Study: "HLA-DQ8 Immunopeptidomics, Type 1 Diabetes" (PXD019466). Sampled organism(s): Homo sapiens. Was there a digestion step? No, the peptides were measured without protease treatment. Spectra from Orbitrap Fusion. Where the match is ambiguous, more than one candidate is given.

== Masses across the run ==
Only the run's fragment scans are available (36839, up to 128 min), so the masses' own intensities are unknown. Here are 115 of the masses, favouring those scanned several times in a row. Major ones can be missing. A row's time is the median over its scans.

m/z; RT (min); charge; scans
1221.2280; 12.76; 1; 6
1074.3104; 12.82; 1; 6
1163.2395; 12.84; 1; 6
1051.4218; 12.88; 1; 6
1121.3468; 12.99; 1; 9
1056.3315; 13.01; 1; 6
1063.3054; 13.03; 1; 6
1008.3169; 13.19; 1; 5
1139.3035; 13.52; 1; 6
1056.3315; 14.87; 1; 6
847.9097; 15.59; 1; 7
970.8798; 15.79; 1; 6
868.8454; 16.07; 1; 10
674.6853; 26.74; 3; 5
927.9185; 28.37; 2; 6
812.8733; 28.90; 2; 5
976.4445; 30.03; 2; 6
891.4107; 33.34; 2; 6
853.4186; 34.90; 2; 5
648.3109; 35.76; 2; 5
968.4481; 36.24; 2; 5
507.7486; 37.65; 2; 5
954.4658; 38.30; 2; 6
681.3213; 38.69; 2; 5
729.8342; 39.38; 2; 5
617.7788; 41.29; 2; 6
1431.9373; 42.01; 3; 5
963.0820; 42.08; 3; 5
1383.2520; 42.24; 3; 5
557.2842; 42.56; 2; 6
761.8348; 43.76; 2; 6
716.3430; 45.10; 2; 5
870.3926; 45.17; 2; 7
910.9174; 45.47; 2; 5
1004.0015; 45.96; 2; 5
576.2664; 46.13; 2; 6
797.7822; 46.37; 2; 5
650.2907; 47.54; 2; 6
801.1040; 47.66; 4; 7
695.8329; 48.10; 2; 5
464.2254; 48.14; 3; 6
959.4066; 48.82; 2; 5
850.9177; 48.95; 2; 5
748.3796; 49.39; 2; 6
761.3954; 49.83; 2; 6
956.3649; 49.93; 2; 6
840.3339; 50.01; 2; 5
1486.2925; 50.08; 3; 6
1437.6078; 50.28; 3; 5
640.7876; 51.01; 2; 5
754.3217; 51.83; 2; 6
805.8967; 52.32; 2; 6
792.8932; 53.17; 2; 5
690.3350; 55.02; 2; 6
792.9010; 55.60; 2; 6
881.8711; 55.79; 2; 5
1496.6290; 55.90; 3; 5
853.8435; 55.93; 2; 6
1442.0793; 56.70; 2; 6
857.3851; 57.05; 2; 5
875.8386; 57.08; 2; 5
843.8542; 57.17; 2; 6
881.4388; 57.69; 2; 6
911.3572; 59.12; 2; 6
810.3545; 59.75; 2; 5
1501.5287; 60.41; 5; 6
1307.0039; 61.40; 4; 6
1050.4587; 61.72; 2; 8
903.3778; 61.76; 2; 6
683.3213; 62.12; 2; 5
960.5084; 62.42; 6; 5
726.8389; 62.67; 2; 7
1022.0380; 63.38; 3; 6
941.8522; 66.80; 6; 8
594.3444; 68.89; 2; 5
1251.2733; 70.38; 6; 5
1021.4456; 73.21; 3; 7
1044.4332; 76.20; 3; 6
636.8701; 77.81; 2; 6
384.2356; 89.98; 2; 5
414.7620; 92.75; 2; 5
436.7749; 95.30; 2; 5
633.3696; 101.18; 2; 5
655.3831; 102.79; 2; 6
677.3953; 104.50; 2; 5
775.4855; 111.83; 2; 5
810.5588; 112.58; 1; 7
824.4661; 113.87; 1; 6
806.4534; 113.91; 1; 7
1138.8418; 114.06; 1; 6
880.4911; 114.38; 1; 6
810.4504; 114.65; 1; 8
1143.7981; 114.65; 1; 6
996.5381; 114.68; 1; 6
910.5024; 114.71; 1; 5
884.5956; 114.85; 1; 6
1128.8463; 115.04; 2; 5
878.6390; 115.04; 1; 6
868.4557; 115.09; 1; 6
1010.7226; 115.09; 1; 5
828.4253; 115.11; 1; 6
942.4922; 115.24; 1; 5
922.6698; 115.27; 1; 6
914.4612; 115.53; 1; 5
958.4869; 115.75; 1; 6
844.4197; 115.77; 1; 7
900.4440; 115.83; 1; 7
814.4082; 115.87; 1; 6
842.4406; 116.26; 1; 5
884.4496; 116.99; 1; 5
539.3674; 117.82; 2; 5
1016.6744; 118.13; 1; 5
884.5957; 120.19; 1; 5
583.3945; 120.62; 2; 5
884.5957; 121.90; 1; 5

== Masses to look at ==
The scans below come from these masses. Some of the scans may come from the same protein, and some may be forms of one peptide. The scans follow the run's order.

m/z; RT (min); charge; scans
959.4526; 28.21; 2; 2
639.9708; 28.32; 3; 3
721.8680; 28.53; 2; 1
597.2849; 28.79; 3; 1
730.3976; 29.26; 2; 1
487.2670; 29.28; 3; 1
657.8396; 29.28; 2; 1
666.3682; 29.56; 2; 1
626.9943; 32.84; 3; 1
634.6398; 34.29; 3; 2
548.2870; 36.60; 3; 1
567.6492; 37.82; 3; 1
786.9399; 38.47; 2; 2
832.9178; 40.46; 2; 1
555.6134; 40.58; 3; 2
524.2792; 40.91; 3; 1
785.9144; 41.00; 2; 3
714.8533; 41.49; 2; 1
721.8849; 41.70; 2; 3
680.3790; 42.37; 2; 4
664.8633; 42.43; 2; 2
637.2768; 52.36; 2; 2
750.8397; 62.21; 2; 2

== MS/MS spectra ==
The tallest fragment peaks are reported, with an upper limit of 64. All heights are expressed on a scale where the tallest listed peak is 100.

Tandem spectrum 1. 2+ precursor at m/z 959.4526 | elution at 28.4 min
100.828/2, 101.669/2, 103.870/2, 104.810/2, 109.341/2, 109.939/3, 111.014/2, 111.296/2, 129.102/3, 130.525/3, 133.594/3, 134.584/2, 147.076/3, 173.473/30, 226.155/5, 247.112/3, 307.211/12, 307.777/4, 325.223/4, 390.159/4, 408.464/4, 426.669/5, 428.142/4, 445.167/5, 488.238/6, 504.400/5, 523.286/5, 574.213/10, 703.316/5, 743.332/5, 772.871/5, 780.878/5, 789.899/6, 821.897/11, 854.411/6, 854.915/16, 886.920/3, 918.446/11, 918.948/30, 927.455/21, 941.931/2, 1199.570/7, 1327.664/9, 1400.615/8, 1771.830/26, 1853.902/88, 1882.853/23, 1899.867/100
Peak labels:
ion	m/z
y1+	147.076
y3+	390.159
b2+	226.155
b3+	325.223
b11+	1327.664
b14++	821.897
b15+	1771.830
y5-NH3+	574.213
y10-NH3+	1199.570
b3-H2O+	307.211
b5-CH4SO+	523.286
parent-CH4SO++	927.455
Rank 1: KPVM[Oxidation]DDQRDLISNNEQ, high
Source protein: HLA class II histocompatibility antigen gamma chain (CD74, P04233)

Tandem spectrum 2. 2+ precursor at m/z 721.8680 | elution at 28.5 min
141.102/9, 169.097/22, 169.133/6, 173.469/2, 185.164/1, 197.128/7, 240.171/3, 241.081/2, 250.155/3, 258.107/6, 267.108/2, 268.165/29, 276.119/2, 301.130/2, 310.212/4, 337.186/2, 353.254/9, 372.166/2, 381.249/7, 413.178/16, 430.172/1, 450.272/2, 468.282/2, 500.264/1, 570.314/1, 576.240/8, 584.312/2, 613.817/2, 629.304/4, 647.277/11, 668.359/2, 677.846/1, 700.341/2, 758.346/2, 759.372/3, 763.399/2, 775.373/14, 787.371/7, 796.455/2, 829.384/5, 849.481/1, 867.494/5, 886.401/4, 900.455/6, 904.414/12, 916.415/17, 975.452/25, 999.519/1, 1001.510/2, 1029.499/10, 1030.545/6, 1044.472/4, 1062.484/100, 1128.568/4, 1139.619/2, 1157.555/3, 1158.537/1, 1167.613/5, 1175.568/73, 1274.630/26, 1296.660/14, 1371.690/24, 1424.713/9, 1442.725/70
Peak labels:
ion	m/z
y2+	276.119
y3+	413.178
y4+	576.240
y5+	647.277
y6+	775.373
y7+	904.414
y8+	975.452
y9+	1062.484
y10+	1175.568
y11+	1274.630
y12+	1371.690
b2+	169.097
b3+	268.165
b4+	381.249
b5+	468.282
b7+	668.359
b8+	796.455
b9+	867.494
b11+	1167.613
b11++	584.312
b12+	1296.660
y2-H2O+	258.107
y6-NH3+	758.346
y7-H2O+	886.401
y9-H2O+	1044.472
y10-H2O+	1157.555
y10-NH3+	1158.537
y11-NH3++	629.304
b3-H2O+	250.155
b5-H2O+	450.272
b9-H2O+	849.481
a2+	141.102
a3+	240.171
a4+	353.254
a11+	1139.619
parent+	1442.725
int(PV-CO)	169.133
int(PV)	197.128
int(HE)	267.108
int(YH)	301.130
int(PVI)	310.212
int(AYH)	372.166
int(YHE)	430.172
int(KAYH)	500.264
Rank 1: APVISAEKAYHEQ, very high
Source protein: Tubulin alpha-1A chain (TUBA1A, Q71U36) (or a close relative)

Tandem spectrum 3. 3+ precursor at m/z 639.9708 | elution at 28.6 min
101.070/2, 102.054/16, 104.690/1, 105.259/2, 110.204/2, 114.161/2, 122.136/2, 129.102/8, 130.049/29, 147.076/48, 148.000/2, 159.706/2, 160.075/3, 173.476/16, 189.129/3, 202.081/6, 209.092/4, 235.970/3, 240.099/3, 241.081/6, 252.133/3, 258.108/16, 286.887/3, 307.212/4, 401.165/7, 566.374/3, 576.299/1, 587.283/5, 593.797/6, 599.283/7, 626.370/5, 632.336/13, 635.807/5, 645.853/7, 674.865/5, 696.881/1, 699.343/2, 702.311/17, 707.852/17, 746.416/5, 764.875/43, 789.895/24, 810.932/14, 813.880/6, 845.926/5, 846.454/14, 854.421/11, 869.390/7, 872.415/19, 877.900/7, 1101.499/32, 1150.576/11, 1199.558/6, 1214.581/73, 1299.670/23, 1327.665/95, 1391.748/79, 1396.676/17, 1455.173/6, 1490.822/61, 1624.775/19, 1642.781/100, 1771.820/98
Same neutral mass as scan 1, in a different charge state and at about the same time. Shared peaks include scan 1's b11+, b15+ and y1+.
Peak labels:
ion	m/z
y1+	147.076
b5+	587.283
b6+	702.311
b9+	1101.499
b10+	1214.581
b11+	1327.665
b12++	707.852
b13++	764.875
b14+	1642.781
b15+	1771.820
y1-NH3+	130.049
y2-H2O+	258.108
y10-NH3+	1199.558
b3-H2O+	307.212
b10-CH4SO+	1150.576
b10-NH3++	599.283
b12-H2O+	1396.676
b12-NH3++	699.343
b14-H2O+	1624.775
b15-NH3++	877.900
a11+	1299.670
int(SN)	202.081
imm Q	101.070
imm E	102.054
Rank 1: KPVM[Oxidation]DDQRDLISNNEQ, very high
Source protein: HLA class II histocompatibility antigen gamma chain (CD74, P04233)

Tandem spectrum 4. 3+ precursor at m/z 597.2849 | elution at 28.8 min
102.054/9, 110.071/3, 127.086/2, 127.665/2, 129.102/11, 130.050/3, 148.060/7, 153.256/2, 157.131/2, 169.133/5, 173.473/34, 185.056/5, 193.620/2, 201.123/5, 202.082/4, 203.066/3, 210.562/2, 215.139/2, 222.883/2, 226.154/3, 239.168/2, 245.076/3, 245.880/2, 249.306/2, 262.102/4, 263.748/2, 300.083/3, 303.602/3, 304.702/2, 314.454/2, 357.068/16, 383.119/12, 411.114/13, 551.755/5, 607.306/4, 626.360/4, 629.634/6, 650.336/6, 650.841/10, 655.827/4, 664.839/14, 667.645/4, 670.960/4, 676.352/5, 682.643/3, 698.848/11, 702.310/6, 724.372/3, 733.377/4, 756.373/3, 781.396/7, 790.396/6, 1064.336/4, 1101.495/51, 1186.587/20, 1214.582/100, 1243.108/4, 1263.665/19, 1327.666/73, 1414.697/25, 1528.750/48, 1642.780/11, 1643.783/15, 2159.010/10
Compared with scan 3, this peptide measures about 128.06 Da lighter. Recurring here: that scan's b6+, b9+, b10+, b11+ and b14+.
Peak labels:
ion	m/z
y1+	148.060
y2+	262.102
b2+	226.154
b6+	702.310
b9+	1101.495
b10+	1214.582
b11+	1327.666
b12+	1414.697
b13+	1528.750
b14+	1642.780
y1-H2O+	130.050
y2-NH3+	245.076
b11-CH4SO+	1263.665
b11-NH3++	655.827
b12-H2O++	698.848
a10+	1186.587
int(IS)	201.123
int(SN)	202.082
imm E	102.054
b14+ 13C	1643.783
Rank 1: KPVM[Oxidation]DDQRDLISNNE, very high
Source protein: HLA class II histocompatibility antigen gamma chain (CD74, P04233)

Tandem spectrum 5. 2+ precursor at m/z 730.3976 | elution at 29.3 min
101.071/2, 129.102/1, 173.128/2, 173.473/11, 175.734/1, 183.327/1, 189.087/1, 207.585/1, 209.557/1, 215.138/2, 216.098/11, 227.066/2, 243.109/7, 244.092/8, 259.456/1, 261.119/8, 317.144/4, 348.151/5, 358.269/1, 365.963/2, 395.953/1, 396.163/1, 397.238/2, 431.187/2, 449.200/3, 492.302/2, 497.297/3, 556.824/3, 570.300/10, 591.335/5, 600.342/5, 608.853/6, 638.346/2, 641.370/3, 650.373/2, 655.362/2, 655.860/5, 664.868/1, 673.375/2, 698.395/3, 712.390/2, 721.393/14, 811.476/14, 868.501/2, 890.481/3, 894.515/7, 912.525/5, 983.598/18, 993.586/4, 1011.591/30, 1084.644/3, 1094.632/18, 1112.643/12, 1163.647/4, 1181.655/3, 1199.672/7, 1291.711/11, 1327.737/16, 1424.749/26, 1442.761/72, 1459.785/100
Peak labels:
ion	m/z
y2+	261.119
y3+	348.151
y4+	449.200
b5+	570.300
b6+	698.395
b7+	811.476
b8+	912.525
b9+	1011.591
b10+	1112.643
b10++	556.824
b11+	1199.672
b11++	600.342
b12+	1327.737
y2-H2O+	243.109
y2-NH3+	244.092
y4-H2O+	431.187
b7-H2O++	397.238
b8-H2O+	894.515
b9-H2O+	993.586
b9-H2O++	497.297
b10-H2O+	1094.632
b11-H2O+	1181.655
b11-H2O++	591.335
b12-H2O++	655.362
b12-NH3++	655.860
a1+	101.071
a9+	983.598
a10+	1084.644
parent-H2O++	721.393
parent+	1459.785
int(TSQ)	317.144
Rank 1: QGRLDKLTVTSQN, very high
Source protein: HLA class II histocompatibility antigen gamma chain (CD74, P04233)

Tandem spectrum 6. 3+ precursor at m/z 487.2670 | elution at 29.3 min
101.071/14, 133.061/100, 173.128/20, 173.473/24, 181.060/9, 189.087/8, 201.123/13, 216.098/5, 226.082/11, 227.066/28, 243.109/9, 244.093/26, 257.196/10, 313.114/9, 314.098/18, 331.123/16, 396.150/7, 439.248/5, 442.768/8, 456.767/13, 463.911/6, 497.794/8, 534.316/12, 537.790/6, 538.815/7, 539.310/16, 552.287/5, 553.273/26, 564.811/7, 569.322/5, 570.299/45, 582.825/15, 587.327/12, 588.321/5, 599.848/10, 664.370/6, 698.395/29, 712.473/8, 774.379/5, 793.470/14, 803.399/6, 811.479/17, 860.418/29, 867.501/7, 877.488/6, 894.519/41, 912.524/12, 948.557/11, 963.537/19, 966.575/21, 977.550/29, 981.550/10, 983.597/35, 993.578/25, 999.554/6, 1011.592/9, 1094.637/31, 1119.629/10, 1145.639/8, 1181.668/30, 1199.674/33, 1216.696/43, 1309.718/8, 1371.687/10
Same neutral mass as scan 5, at another charge and at about the same time. Shared peaks include that scan's b5+, b6+, b7+, b8+, b9+ and b11+.
Peak labels:
ion	m/z
y1+	133.061
b5+	570.299
b6+	698.395
b7+	811.479
b8+	912.524
b8++	456.767
b9+	1011.592
b11+	1199.674
b12++	664.370
y2-H2O+	243.109
y2-NH3+	244.093
y3-NH3+	331.123
b5-H2O+	552.287
b5-NH3+	553.273
b7-H2O+	793.470
b8-H2O+	894.519
b9-H2O+	993.578
b10-H2O+	1094.637
b11-H2O+	1181.668
b12-H2O+	1309.718
a1+	101.071
a9+	983.597
int(TV-CO)	173.128
int(TS)	189.087
int(TV)	201.123
int(SQ)	216.098
Rank 1: QGRLDKLTVTSQN, very high
Source protein: HLA class II histocompatibility antigen gamma chain (CD74, P04233)

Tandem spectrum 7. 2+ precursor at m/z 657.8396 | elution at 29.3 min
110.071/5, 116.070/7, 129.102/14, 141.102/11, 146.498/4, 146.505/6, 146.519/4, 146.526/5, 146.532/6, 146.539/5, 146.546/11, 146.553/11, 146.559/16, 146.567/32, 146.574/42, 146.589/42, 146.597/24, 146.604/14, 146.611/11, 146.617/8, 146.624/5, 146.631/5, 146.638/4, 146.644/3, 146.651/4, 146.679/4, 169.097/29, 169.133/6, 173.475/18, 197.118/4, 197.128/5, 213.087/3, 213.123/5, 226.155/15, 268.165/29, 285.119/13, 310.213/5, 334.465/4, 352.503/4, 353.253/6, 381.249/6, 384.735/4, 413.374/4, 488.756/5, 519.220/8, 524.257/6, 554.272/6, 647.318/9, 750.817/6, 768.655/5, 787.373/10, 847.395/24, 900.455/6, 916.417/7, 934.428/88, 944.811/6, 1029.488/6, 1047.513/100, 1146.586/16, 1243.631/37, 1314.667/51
Compared with scan 2, the neutral mass is about 128.06 Da lighter. Shared peaks include that scan's b2+, b3+ and b4+. Moved by the same mass: scan 2's y3+ to 285.119 (y2+ here), y5+ to 519.220 (y4+ here), y6+ to 647.318 (y5+ here), y8+ to 847.395 (y7+ here), y9+ to 934.428 (y8+ here).
Peak labels:
ion	m/z
y2+	285.119
y4+	519.220
y5+	647.318
y7+	847.395
y8+	934.428
y9+	1047.513
y9++	524.257
y10+	1146.586
y11+	1243.631
b2+	169.097
b3+	268.165
b4+	381.249
y8-H2O+	916.417
a2+	141.102
a4+	353.253
parent+	1314.667
int(PV-CO)	169.133
int(PV)	197.128
int(PVI)	310.213
imm H	110.071
Rank 1: APVISAEKAYHE, very high
Source protein: Tubulin alpha-1A chain (TUBA1A, Q71U36) (or a close relative)

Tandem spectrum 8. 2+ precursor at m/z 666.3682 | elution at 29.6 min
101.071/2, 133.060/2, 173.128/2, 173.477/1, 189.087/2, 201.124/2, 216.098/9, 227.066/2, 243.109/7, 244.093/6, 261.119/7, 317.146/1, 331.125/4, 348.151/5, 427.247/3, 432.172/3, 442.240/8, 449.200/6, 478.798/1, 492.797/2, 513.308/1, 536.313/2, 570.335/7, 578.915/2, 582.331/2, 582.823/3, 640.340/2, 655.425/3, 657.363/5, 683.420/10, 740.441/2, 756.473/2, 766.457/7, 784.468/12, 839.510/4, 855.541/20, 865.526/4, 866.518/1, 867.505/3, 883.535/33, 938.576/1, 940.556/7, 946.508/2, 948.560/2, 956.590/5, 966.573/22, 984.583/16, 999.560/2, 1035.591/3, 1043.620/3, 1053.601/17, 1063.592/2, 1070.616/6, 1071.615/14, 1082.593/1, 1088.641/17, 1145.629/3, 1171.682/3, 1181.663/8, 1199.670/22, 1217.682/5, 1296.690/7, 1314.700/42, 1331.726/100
Compared with scan 6, the neutral mass is about 128.06 Da lighter. Recurring here: that scan's y1+. Moved by the same mass: scan 6's b5+ to 442.240 (b4+ here), b6+ to 570.335 (b5+ here), b7+ to 683.420 (b6+ here), b8+ to 784.468 (b7+ here), b9+ to 883.535 (b8+ here).
Peak labels:
ion	m/z
y1+	133.060
y2+	261.119
y3+	348.151
y4+	449.200
b4+	442.240
b5+	570.335
b6+	683.420
b7+	784.468
b8+	883.535
b9+	984.583
b9++	492.797
b10+	1071.615
b10++	536.313
b11+	1199.670
y2-H2O+	243.109
y2-NH3+	244.093
y3-NH3+	331.125
y4-NH3+	432.172
b7-H2O+	766.457
b8-H2O+	865.526
b9-H2O+	966.573
b10-H2O+	1053.601
b11-H2O+	1181.663
a6+	655.425
a7+	756.473
a8+	855.541
a9+	956.590
a10+	1043.620
a11+	1171.682
parent-H2O++	657.363
parent+	1331.726
int(TV-CO)	173.128
int(TS)	189.087
int(TV)	201.124
int(SQ)	216.098
int(TSQ)	317.146
imm Q	101.071
Rank 1: GRLDKLTVTSQN, very high
Source protein: HLA class II histocompatibility antigen gamma chain (CD74, P04233)

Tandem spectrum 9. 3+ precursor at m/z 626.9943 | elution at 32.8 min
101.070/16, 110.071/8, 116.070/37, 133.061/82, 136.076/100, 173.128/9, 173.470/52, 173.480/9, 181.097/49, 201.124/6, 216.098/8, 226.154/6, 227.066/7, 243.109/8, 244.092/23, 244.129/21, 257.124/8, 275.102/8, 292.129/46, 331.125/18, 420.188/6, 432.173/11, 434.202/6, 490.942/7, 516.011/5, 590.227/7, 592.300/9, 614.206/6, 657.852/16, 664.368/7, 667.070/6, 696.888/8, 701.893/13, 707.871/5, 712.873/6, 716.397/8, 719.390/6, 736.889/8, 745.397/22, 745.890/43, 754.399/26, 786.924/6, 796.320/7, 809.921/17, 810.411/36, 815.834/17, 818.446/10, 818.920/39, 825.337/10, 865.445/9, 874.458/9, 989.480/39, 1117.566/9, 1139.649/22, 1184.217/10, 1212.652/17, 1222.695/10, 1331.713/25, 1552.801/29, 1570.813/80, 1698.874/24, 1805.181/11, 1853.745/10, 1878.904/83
Compared with scan 5, the neutral mass is about 419.18 Da heavier. Shifted by that mass, divided by the ion's charge: that scan's b5+ to 989.480 (b8+ here), b6+ to 1117.566 (b9+ here), b8+ to 1331.713 (b11+ here), b11++ to 809.921 (b14++ here).
Peak labels:
ion	m/z
y1+	133.061
b2+	292.129
b3+	420.188
b7+	874.458
b8+	989.480
b9+	1117.566
b11+	1331.713
b14++	809.921
y2-H2O+	243.109
y2-NH3+	244.092
y3-NH3+	331.125
y4-NH3+	432.173
y14-NH3+	1570.813
y15-NH3+	1698.874
b2-NH3+	275.102
b10-H2O+	1212.652
b11-NH3++	657.852
b15-NH3++	865.445
int(TV-CO)	173.128
int(TV)	201.124
int(SQ)	216.098
int(DK)	244.129
int(QQ)	257.124
imm Q	101.070
imm Y	136.076
Rank 1: YQQQGRLDKLTVTSQN, very high
Source protein: HLA class II histocompatibility antigen gamma chain (CD74, P04233)

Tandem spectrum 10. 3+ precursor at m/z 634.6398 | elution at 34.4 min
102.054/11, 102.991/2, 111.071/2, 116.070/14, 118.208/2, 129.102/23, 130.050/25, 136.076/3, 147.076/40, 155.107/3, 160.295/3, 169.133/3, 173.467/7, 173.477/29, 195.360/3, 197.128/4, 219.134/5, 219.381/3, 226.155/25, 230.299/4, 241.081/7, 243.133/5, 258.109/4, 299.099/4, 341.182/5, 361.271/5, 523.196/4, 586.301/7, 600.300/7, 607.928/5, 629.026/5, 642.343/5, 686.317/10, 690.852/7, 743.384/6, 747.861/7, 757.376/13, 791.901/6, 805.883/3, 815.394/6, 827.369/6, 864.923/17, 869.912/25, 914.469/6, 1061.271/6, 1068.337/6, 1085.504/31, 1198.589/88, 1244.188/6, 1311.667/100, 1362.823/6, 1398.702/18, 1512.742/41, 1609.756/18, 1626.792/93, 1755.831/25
Relative to scan 3, this peptide measures about 15.99 Da lighter. Shared peaks include scan 3's y1+. Shifted by that mass: scan 3's b6+ to 686.317, b9+ to 1085.504, b10+ to 1198.589, b11+ to 1311.667, b14+ to 1626.792.
Peak labels:
ion	m/z
y1+	147.076
b2+	226.155
b6+	686.317
b9+	1085.504
b10+	1198.589
b11+	1311.667
b12+	1398.702
b13+	1512.742
b14+	1626.792
b15+	1755.831
y1-NH3+	130.050
y2-H2O+	258.109
b12-H2O++	690.852
b14-NH3+	1609.756
b15-NH3++	869.912
int(PV-CO)	169.133
int(PV)	197.128
imm E	102.054
Rank 1: KPVMDDQRDLISNNEQ, very high
Source protein: HLA class II histocompatibility antigen gamma chain (CD74, P04233)

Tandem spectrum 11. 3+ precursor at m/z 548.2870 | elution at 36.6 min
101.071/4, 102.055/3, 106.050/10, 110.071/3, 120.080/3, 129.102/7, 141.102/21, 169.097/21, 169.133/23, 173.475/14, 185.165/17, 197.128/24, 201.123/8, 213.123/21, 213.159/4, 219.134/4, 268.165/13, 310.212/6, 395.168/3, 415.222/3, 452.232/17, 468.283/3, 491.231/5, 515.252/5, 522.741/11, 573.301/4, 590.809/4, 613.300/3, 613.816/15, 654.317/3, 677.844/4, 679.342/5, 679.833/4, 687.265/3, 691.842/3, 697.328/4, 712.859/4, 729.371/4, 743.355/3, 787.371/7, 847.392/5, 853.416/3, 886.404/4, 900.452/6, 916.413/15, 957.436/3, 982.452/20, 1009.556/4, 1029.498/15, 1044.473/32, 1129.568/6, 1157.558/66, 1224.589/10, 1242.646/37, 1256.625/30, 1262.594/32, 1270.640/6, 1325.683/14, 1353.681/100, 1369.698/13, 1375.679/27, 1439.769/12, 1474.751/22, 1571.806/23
Against scan 2, this peptide measures about 200.12 Da heavier. The peaks in common include scan 2's b2+, b3+ and b5+. Moved by the same mass: scan 2's y3+ to 613.300 (y5+ here), y5+ to 847.392 (y7+ here), y9+ to 1262.594 (y11+ here), y10+ to 1375.679 (y12+ here), y11+ to 1474.751 (y13+ here).
Peak labels:
ion	m/z
y1+	106.050
y2+	219.134
y5+	613.300
y7+	847.392
y11+	1262.594
y12+	1375.679
y13+	1474.751
y14+	1571.806
b2+	169.097
b3+	268.165
b5+	468.283
b13++	712.859
y2-H2O+	201.123
y10-H2O+	1157.558
y12-H2O++	679.342
y12-NH3++	679.833
y13-NH3++	729.371
a2+	141.102
int(PVI)	310.212
int(HEQ)	395.168
imm Q	101.071
imm E	102.055
imm H	110.071
Rank 1: APVISAEKAYHEQLS, very high
Source protein: Tubulin alpha-1A chain (TUBA1A, Q71U36) (or a close relative)

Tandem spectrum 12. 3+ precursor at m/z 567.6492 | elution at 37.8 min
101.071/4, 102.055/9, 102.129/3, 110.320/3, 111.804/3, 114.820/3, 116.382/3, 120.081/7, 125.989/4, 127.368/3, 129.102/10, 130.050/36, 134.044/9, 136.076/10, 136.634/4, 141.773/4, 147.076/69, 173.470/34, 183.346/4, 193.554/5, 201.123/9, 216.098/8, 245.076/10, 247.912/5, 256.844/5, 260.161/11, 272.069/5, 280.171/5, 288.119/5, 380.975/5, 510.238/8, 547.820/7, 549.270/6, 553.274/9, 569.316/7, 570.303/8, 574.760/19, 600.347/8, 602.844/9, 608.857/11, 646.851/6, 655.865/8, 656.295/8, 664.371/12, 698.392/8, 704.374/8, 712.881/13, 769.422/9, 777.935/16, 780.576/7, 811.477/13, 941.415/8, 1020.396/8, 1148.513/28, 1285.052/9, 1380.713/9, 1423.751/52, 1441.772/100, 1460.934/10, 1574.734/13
Against scan 5, the neutral mass is about 241.15 Da heavier. Shared peaks include scan 5's b5+, b6+, b7+ and b11++.
Peak labels:
ion	m/z
y1+	147.076
y2+	260.161
b5+	570.303
b6+	698.392
b7+	811.477
b11++	600.347
b12++	664.371
b13+	1441.772
b14++	777.935
y1-NH3+	130.050
b5-NH3+	553.274
b10-H2O++	547.820
b12-NH3++	655.865
b13-H2O+	1423.751
b13-NH3++	712.881
b14-NH3++	769.422
a1+	101.071
int(TV)	201.123
int(SQ)	216.098
Rank 1: QGRLDKLTVTSQNLQ, very high
Source protein: HLA class II histocompatibility antigen gamma chain (CD74, P04233)

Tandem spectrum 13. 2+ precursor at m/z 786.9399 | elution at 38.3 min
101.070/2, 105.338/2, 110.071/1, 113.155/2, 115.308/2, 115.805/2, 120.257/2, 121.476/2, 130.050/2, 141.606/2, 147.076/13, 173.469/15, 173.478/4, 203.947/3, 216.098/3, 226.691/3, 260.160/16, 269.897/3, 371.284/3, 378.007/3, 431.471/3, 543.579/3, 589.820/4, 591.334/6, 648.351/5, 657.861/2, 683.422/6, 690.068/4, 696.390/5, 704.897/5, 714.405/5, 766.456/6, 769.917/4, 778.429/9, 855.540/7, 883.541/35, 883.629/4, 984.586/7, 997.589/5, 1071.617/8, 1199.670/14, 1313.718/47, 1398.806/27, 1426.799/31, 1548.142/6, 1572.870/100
Compared with scan 12, this peptide measures about 128.06 Da lighter. Recurring here: that scan's y1+ and y2+. Moved by the same mass: that scan's b7+ to 683.422 (b6+ here), b13+ to 1313.718 (b12+ here).
Peak labels:
ion	m/z
y1+	147.076
y2+	260.160
b6+	683.422
b8+	883.541
b9+	984.586
b10+	1071.617
b11+	1199.670
b12+	1313.718
b13+	1426.799
y1-NH3+	130.050
b7-H2O+	766.456
b11-H2O++	591.334
b12-H2O++	648.351
b13-H2O++	704.897
a8+	855.540
a13+	1398.806
parent-NH3++	778.429
parent+	1572.870
int(SQ)	216.098
imm Q	101.070
Rank 1: GRLDKLTVTSQNLQ, very high
Source protein: HLA class II histocompatibility antigen gamma chain (CD74, P04233)

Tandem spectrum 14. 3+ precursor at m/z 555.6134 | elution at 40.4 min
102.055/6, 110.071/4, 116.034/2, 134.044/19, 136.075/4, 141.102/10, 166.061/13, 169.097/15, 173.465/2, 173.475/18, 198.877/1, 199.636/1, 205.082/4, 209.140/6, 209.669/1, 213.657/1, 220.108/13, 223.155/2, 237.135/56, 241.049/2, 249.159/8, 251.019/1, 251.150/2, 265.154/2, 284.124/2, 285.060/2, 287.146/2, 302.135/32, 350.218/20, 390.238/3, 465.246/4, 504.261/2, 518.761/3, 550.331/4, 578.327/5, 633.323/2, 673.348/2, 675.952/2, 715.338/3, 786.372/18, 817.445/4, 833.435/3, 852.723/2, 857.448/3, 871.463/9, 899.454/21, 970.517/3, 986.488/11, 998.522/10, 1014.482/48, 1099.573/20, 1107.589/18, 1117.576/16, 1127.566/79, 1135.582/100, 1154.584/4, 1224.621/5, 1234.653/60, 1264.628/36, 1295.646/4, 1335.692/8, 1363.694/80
Peak labels:
ion	m/z
y1+	134.044
y2+	205.082
y3+	302.135
b2+	237.135
b3+	350.218
b4+	465.246
b5+	578.327
b10+	1135.582
b11+	1234.653
b12+	1363.694
y1-H2O+	116.034
y3-H2O+	284.124
b10-H2O+	1117.576
b12-H2O++	673.348
a2+	209.140
a5+	550.331
a10+	1107.589
a12+	1335.692
int(PA-CO)	141.102
int(PA)	169.097
int(HI-CO)	223.155
int(HI)	251.150
imm E	102.055
imm H	110.071
Rank 1: VHIDIADRSQVEPAD, very high
Source protein: Phosphatidylinositol transfer protein beta isoform (PITPNB, P48739)

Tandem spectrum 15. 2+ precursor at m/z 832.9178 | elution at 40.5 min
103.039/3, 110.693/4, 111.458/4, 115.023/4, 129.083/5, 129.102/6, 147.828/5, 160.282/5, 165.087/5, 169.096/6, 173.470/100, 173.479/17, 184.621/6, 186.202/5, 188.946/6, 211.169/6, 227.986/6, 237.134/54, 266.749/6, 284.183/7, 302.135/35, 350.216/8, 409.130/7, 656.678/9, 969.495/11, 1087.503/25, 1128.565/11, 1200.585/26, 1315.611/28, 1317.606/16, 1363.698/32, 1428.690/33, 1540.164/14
Same neutral mass as scan 14, at another charge and at about the same time. Shared peaks include scan 14's b2+, b3+, b12+ and y3+.
Peak labels:
ion	m/z
y3+	302.135
y10+	1087.503
y11+	1200.585
y12+	1315.611
y13+	1428.690
b2+	237.134
b3+	350.216
b12+	1363.698
int(PA)	169.096
Rank 1: VHIDIADRSQVEPAD, high
Source protein: Phosphatidylinositol transfer protein beta isoform (PITPNB, P48739)

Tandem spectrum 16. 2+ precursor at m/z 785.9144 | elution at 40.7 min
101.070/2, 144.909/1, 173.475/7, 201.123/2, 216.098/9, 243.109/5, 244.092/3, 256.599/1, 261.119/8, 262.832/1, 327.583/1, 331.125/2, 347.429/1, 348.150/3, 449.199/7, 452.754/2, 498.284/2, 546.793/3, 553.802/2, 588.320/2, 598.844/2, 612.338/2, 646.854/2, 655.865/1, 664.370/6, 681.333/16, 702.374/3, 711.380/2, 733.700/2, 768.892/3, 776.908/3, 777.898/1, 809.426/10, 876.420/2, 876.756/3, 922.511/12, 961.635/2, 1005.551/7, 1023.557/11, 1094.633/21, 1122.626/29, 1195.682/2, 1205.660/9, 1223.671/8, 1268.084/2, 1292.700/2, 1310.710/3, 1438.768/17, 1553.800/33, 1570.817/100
Against scan 5, this peptide measures about 111.03 Da heavier. Shared peaks include that scan's y2+, y3+ and y4+. Moved by the same mass: scan 5's b5+ to 681.333 (b6+ here), b6+ to 809.426 (b7+ here), b7+ to 922.511 (b8+ here), b8+ to 1023.557 (b9+ here), b9+ to 1122.626 (b10+ here).
Peak labels:
ion	m/z
y2+	261.119
y3+	348.150
y4+	449.199
b6+	681.333
b7+	809.426
b8+	922.511
b9+	1023.557
b10+	1122.626
b11+	1223.671
b11++	612.338
b12+	1310.710
b12++	655.865
b13+	1438.768
y2-H2O+	243.109
y2-NH3+	244.092
y3-NH3+	331.125
b8-H2O++	452.754
b9-H2O+	1005.551
b11-H2O+	1205.660
b12-H2O+	1292.700
b12-H2O++	646.854
b13-NH3++	711.380
a10+	1094.633
a11+	1195.682
parent-H2O++	776.908
parent+	1570.817
int(TV)	201.123
int(SQ)	216.098
imm Q	101.070
Rank 1: [Gln->pyro-Glu]-QQGRLDKLTVTSQN, very high
Source protein: HLA class II histocompatibility antigen gamma chain (CD74, P04233)

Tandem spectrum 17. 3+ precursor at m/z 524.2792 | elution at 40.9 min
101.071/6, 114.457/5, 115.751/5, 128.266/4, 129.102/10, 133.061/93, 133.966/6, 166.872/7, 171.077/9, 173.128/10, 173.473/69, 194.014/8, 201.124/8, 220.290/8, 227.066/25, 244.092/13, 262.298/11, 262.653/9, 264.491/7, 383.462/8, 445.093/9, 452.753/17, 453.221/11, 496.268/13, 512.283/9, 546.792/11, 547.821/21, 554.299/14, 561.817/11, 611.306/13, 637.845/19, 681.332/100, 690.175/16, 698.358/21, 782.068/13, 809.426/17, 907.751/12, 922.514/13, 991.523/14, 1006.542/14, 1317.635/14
The same neutral mass as scan 16, in a different charge state and at about the same time. The peaks in common include that scan's b6+, b7+ and b8+.
Peak labels:
ion	m/z
y1+	133.061
b4+	453.221
b6+	681.332
b7+	809.426
b8+	922.514
b9++	512.283
b10++	561.817
y2-NH3+	244.092
b8-H2O++	452.753
int(TV-CO)	173.128
int(TV)	201.124
imm Q	101.071
Rank 1: [Gln->pyro-Glu]-QQGRLDKLTVTSQN, very high
Source protein: HLA class II histocompatibility antigen gamma chain (CD74, P04233)

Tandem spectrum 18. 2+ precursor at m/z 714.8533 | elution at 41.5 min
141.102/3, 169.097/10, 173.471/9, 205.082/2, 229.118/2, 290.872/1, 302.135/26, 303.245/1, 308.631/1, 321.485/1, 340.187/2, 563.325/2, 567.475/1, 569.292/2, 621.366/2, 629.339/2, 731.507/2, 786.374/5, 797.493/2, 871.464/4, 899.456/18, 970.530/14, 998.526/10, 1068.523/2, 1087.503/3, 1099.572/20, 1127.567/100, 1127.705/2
Against scan 14, this peptide measures about 236.13 Da lighter. Recurring here: that scan's y2+ and y3+. Shifted by that mass: that scan's b4+ to 229.118 (b2+ here), b10+ to 899.456 (b8+ here), b11+ to 998.526 (b9+ here), b12+ to 1127.567 (b10+ here).
Peak labels:
ion	m/z
y2+	205.082
y3+	302.135
y10+	1087.503
b2+	229.118
b8+	899.456
b9+	998.526
b10+	1127.567
a8+	871.464
a9+	970.530
a10+	1099.572
int(PA-CO)	141.102
int(PA)	169.097
Rank 1: IDIADRSQVEPAD, very high
Source protein: Phosphatidylinositol transfer protein beta isoform (PITPNB, P48739)

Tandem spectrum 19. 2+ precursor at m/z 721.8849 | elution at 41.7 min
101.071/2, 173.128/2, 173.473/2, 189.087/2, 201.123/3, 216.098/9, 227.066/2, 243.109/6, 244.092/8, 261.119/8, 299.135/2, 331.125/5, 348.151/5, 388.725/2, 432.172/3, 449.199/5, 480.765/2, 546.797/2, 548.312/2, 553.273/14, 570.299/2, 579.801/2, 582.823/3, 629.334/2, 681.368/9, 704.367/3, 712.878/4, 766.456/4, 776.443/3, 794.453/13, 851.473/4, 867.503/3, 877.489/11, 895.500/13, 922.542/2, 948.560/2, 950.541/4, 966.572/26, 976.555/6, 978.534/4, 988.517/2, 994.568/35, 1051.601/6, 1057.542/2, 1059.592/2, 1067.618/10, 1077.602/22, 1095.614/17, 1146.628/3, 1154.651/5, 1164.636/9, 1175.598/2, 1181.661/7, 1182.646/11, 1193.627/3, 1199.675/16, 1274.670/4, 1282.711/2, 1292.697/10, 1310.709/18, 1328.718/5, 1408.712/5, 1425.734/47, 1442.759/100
Relative to scan 6, the neutral mass is about 17.02 Da lighter. Shifted by that mass: scan 6's b5+ to 553.273, b6+ to 681.368, b7+ to 794.453, b8+ to 895.500, b9+ to 994.568.
Peak labels:
ion	m/z
y2+	261.119
y3+	348.151
y4+	449.199
b5+	553.273
b6+	681.368
b7+	794.453
b8+	895.500
b9+	994.568
b10+	1095.614
b10++	548.312
b11+	1182.646
b12+	1310.709
y2-H2O+	243.109
y2-NH3+	244.092
y3-NH3+	331.125
y4-NH3+	432.172
b7-H2O+	776.443
b7-H2O++	388.725
b8-H2O+	877.489
b9-H2O+	976.555
b10-H2O+	1077.602
b11-H2O+	1164.636
b11-H2O++	582.823
b12-H2O+	1292.697
a7+	766.456
a8+	867.503
a9+	966.572
a10+	1067.618
a11+	1154.651
a12+	1282.711
parent-H2O++	712.878
parent+	1442.759
int(TV-CO)	173.128
int(TS)	189.087
int(TV)	201.123
int(SQ)	216.098
imm Q	101.071
Rank 1: [Gln->pyro-Glu]-QGRLDKLTVTSQN, very high
Source protein: HLA class II histocompatibility antigen gamma chain (CD74, P04233)

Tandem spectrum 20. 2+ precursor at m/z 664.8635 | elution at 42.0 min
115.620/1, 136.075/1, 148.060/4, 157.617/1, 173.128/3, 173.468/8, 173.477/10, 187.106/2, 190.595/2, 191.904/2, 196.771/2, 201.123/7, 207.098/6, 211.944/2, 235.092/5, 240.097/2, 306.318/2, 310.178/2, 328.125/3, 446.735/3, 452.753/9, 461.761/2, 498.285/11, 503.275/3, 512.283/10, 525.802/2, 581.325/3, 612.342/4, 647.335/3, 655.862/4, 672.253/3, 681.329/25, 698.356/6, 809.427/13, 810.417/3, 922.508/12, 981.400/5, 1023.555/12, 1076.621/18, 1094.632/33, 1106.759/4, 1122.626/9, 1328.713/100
Compared with scan 16, the neutral mass is about 242.10 Da lighter. Recurring here: scan 16's b6+, b7+, b8+, b9+, b10+ and b11++. Shifted by that mass: that scan's y4+ to 207.098 (y2+ here).
Peak labels:
ion	m/z
y2+	207.098
b2+	240.097
b6+	681.329
b7+	809.427
b8+	922.508
b8++	461.761
b9+	1023.555
b9++	512.283
b10+	1122.626
b11++	612.342
b8-H2O++	452.753
b9-H2O++	503.275
a10+	1094.632
parent-H2O++	655.862
parent+	1328.713
Rank 1: [Gln->pyro-Glu]-QQGRLDKLTVTS, very high
Source protein: HLA class II histocompatibility antigen gamma chain (CD74, P04233)

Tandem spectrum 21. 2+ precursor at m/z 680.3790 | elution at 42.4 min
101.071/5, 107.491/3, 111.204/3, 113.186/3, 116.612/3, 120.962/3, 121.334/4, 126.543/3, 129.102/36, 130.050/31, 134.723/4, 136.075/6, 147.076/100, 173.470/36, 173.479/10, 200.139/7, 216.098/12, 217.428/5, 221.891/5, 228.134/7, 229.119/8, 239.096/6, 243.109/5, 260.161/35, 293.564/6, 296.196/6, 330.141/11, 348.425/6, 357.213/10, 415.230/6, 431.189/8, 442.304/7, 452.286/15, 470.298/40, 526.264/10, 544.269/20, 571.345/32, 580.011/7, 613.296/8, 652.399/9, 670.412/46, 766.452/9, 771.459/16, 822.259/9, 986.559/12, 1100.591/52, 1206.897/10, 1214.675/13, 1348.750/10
Relative to scan 13, the neutral mass is about 213.12 Da lighter. Recurring here: scan 13's y1+ and y2+. Moved by the same mass: that scan's b6+ to 470.298 (b4+ here), b8+ to 670.412 (b6+ here), b9+ to 771.459 (b7+ here), b11+ to 986.559 (b9+ here), b12+ to 1100.591 (b10+ here).
Peak labels:
ion	m/z
y1+	147.076
y2+	260.161
b2+	229.119
b3+	357.213
b4+	470.298
b5+	571.345
b6+	670.412
b7+	771.459
b9+	986.559
b10+	1100.591
y1-NH3+	130.050
b4-H2O+	452.286
b6-H2O+	652.399
a4+	442.304
int(NL-CO)	200.139
int(SQ)	216.098
int(NL)	228.134
int(QN)	243.109
int(SQN)	330.141
int(TSQN)	431.189
imm Q	101.071
Rank 1: LDKLTVTSQNLQ, very high
Source protein: HLA class II histocompatibility antigen gamma chain (CD74, P04233)

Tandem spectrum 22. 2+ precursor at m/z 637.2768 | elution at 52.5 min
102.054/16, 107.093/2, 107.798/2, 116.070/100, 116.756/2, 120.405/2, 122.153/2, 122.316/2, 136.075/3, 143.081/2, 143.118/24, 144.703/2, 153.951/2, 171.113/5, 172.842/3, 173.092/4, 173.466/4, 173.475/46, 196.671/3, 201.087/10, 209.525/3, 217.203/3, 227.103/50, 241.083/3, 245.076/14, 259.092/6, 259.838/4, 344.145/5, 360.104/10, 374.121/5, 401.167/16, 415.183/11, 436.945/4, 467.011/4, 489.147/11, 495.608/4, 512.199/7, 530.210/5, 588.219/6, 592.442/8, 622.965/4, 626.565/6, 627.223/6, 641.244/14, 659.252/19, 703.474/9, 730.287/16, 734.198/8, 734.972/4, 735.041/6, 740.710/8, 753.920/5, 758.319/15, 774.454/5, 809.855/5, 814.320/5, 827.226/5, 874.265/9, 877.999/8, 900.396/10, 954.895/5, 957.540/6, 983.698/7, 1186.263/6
Peak labels:
ion	m/z
y1+	116.070
b2+	171.113
b4+	415.183
b5+	530.210
b6+	659.252
b7+	758.319
b9+	900.396
y2-H2O+	227.103
b5-H2O+	512.199
b6-H2O+	641.244
a2+	143.118
int(AA)	143.081
int(AE-CO)	173.092
int(AE)	201.087
int(EE-H2O)	241.083
int(DE)	245.076
int(EE)	259.092
int(DEV)	344.145
int(DED)	360.104
int(EDE)	374.121
int(AAEE)	401.167
int(DEDE)	489.147
imm E	102.054
Rank 1: GIDEDEVAAEEP, very high
Source protein: Heat shock protein HSP 90-beta (HSP90AB1, P08238)

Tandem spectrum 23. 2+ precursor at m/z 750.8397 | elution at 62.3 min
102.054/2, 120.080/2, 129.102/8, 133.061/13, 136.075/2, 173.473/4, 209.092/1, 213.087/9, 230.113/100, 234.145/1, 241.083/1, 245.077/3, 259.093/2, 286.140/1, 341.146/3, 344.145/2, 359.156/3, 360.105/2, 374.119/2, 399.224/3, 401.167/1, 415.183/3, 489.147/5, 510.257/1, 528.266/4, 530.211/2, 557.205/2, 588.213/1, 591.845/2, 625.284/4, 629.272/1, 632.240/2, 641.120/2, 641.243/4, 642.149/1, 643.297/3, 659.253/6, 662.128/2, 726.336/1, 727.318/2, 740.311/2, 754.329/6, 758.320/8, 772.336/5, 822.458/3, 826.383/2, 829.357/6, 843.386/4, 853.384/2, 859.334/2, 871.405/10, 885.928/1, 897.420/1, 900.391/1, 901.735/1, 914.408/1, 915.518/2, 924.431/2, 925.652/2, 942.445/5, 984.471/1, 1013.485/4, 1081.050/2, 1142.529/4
Peak labels:
ion	m/z
y1+	133.061
y2+	230.113
y3+	359.156
b4+	399.224
b5+	528.266
b6+	643.297
b7+	772.336
b8+	871.405
b9+	942.445
b10+	1013.485
b11+	1142.529
y2-NH3+	213.087
y3-H2O+	341.146
b5-H2O+	510.257
b6-H2O+	625.284
b7-H2O+	754.329
b9-H2O+	924.431
int(EE-H2O)	241.083
int(DE)	245.077
int(EE)	259.093
int(GID)	286.140
int(DEV)	344.145
int(DED)	360.105
int(EDE)	374.119
int(AAEE)	401.167
int(GIDE)	415.183
int(DEDE)	489.147
imm E	102.054
Rank 1: LGIDEDEVAAEEPN, very high
Source protein: Heat shock protein HSP 90-beta (HSP90AB1, P08238)

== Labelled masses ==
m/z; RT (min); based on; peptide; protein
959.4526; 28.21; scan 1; KPVM[Oxidation]DDQRDLISNNEQ; CD74
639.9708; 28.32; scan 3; KPVM[Oxidation]DDQRDLISNNEQ; CD74
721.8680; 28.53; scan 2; APVISAEKAYHEQ; TUBA1A (or a close relative)
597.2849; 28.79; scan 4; KPVM[Oxidation]DDQRDLISNNE; CD74
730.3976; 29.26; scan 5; QGRLDKLTVTSQN; CD74
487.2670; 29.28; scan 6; QGRLDKLTVTSQN; CD74
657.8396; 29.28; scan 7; APVISAEKAYHE; TUBA1A (or a close relative)
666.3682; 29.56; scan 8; GRLDKLTVTSQN; CD74
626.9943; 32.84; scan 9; YQQQGRLDKLTVTSQN; CD74
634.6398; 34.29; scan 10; KPVMDDQRDLISNNEQ; CD74
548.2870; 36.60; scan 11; APVISAEKAYHEQLS; TUBA1A (or a close relative)
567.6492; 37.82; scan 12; QGRLDKLTVTSQNLQ; CD74
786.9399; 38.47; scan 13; GRLDKLTVTSQNLQ; CD74
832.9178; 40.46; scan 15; VHIDIADRSQVEPAD; PITPNB
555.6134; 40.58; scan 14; VHIDIADRSQVEPAD; PITPNB
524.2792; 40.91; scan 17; [Gln->pyro-Glu]-QQGRLDKLTVTSQN; CD74
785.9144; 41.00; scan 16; [Gln->pyro-Glu]-QQGRLDKLTVTSQN; CD74
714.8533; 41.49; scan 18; IDIADRSQVEPAD; PITPNB
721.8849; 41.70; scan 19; [Gln->pyro-Glu]-QGRLDKLTVTSQN; CD74
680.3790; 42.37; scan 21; LDKLTVTSQNLQ; CD74
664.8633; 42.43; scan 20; [Gln->pyro-Glu]-QQGRLDKLTVTS; CD74
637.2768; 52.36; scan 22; GIDEDEVAAEEP; HSP90AB1
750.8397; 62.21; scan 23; LGIDEDEVAAEEPN; HSP90AB1

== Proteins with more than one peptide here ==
- Scans 1, 3, 4, 5, 6, 8, 9, 10, 12, 13, 16, 17, 19, 20 and 21: 10 peptides of HLA class II histocompatibility antigen gamma chain (CD74, P04233). These scans cover residues 14-29 and 72-89 of its 296 residues.
- Scans 2, 7 and 11: 3 peptides of Tubulin alpha-1A chain (TUBA1A, Q71U36). These scans cover residues 273-287 of its 451 residues. Each could also come from a close relative.
- Scans 14, 15 and 18: 2 peptides of Phosphatidylinositol transfer protein beta isoform (PITPNB, P48739). These scans cover residues 139-153 of its 271 residues.
- Scans 22 and 23: 2 peptides of Heat shock protein HSP 90-beta (HSP90AB1, P08238). These scans cover residues 688-701 of its 724 residues.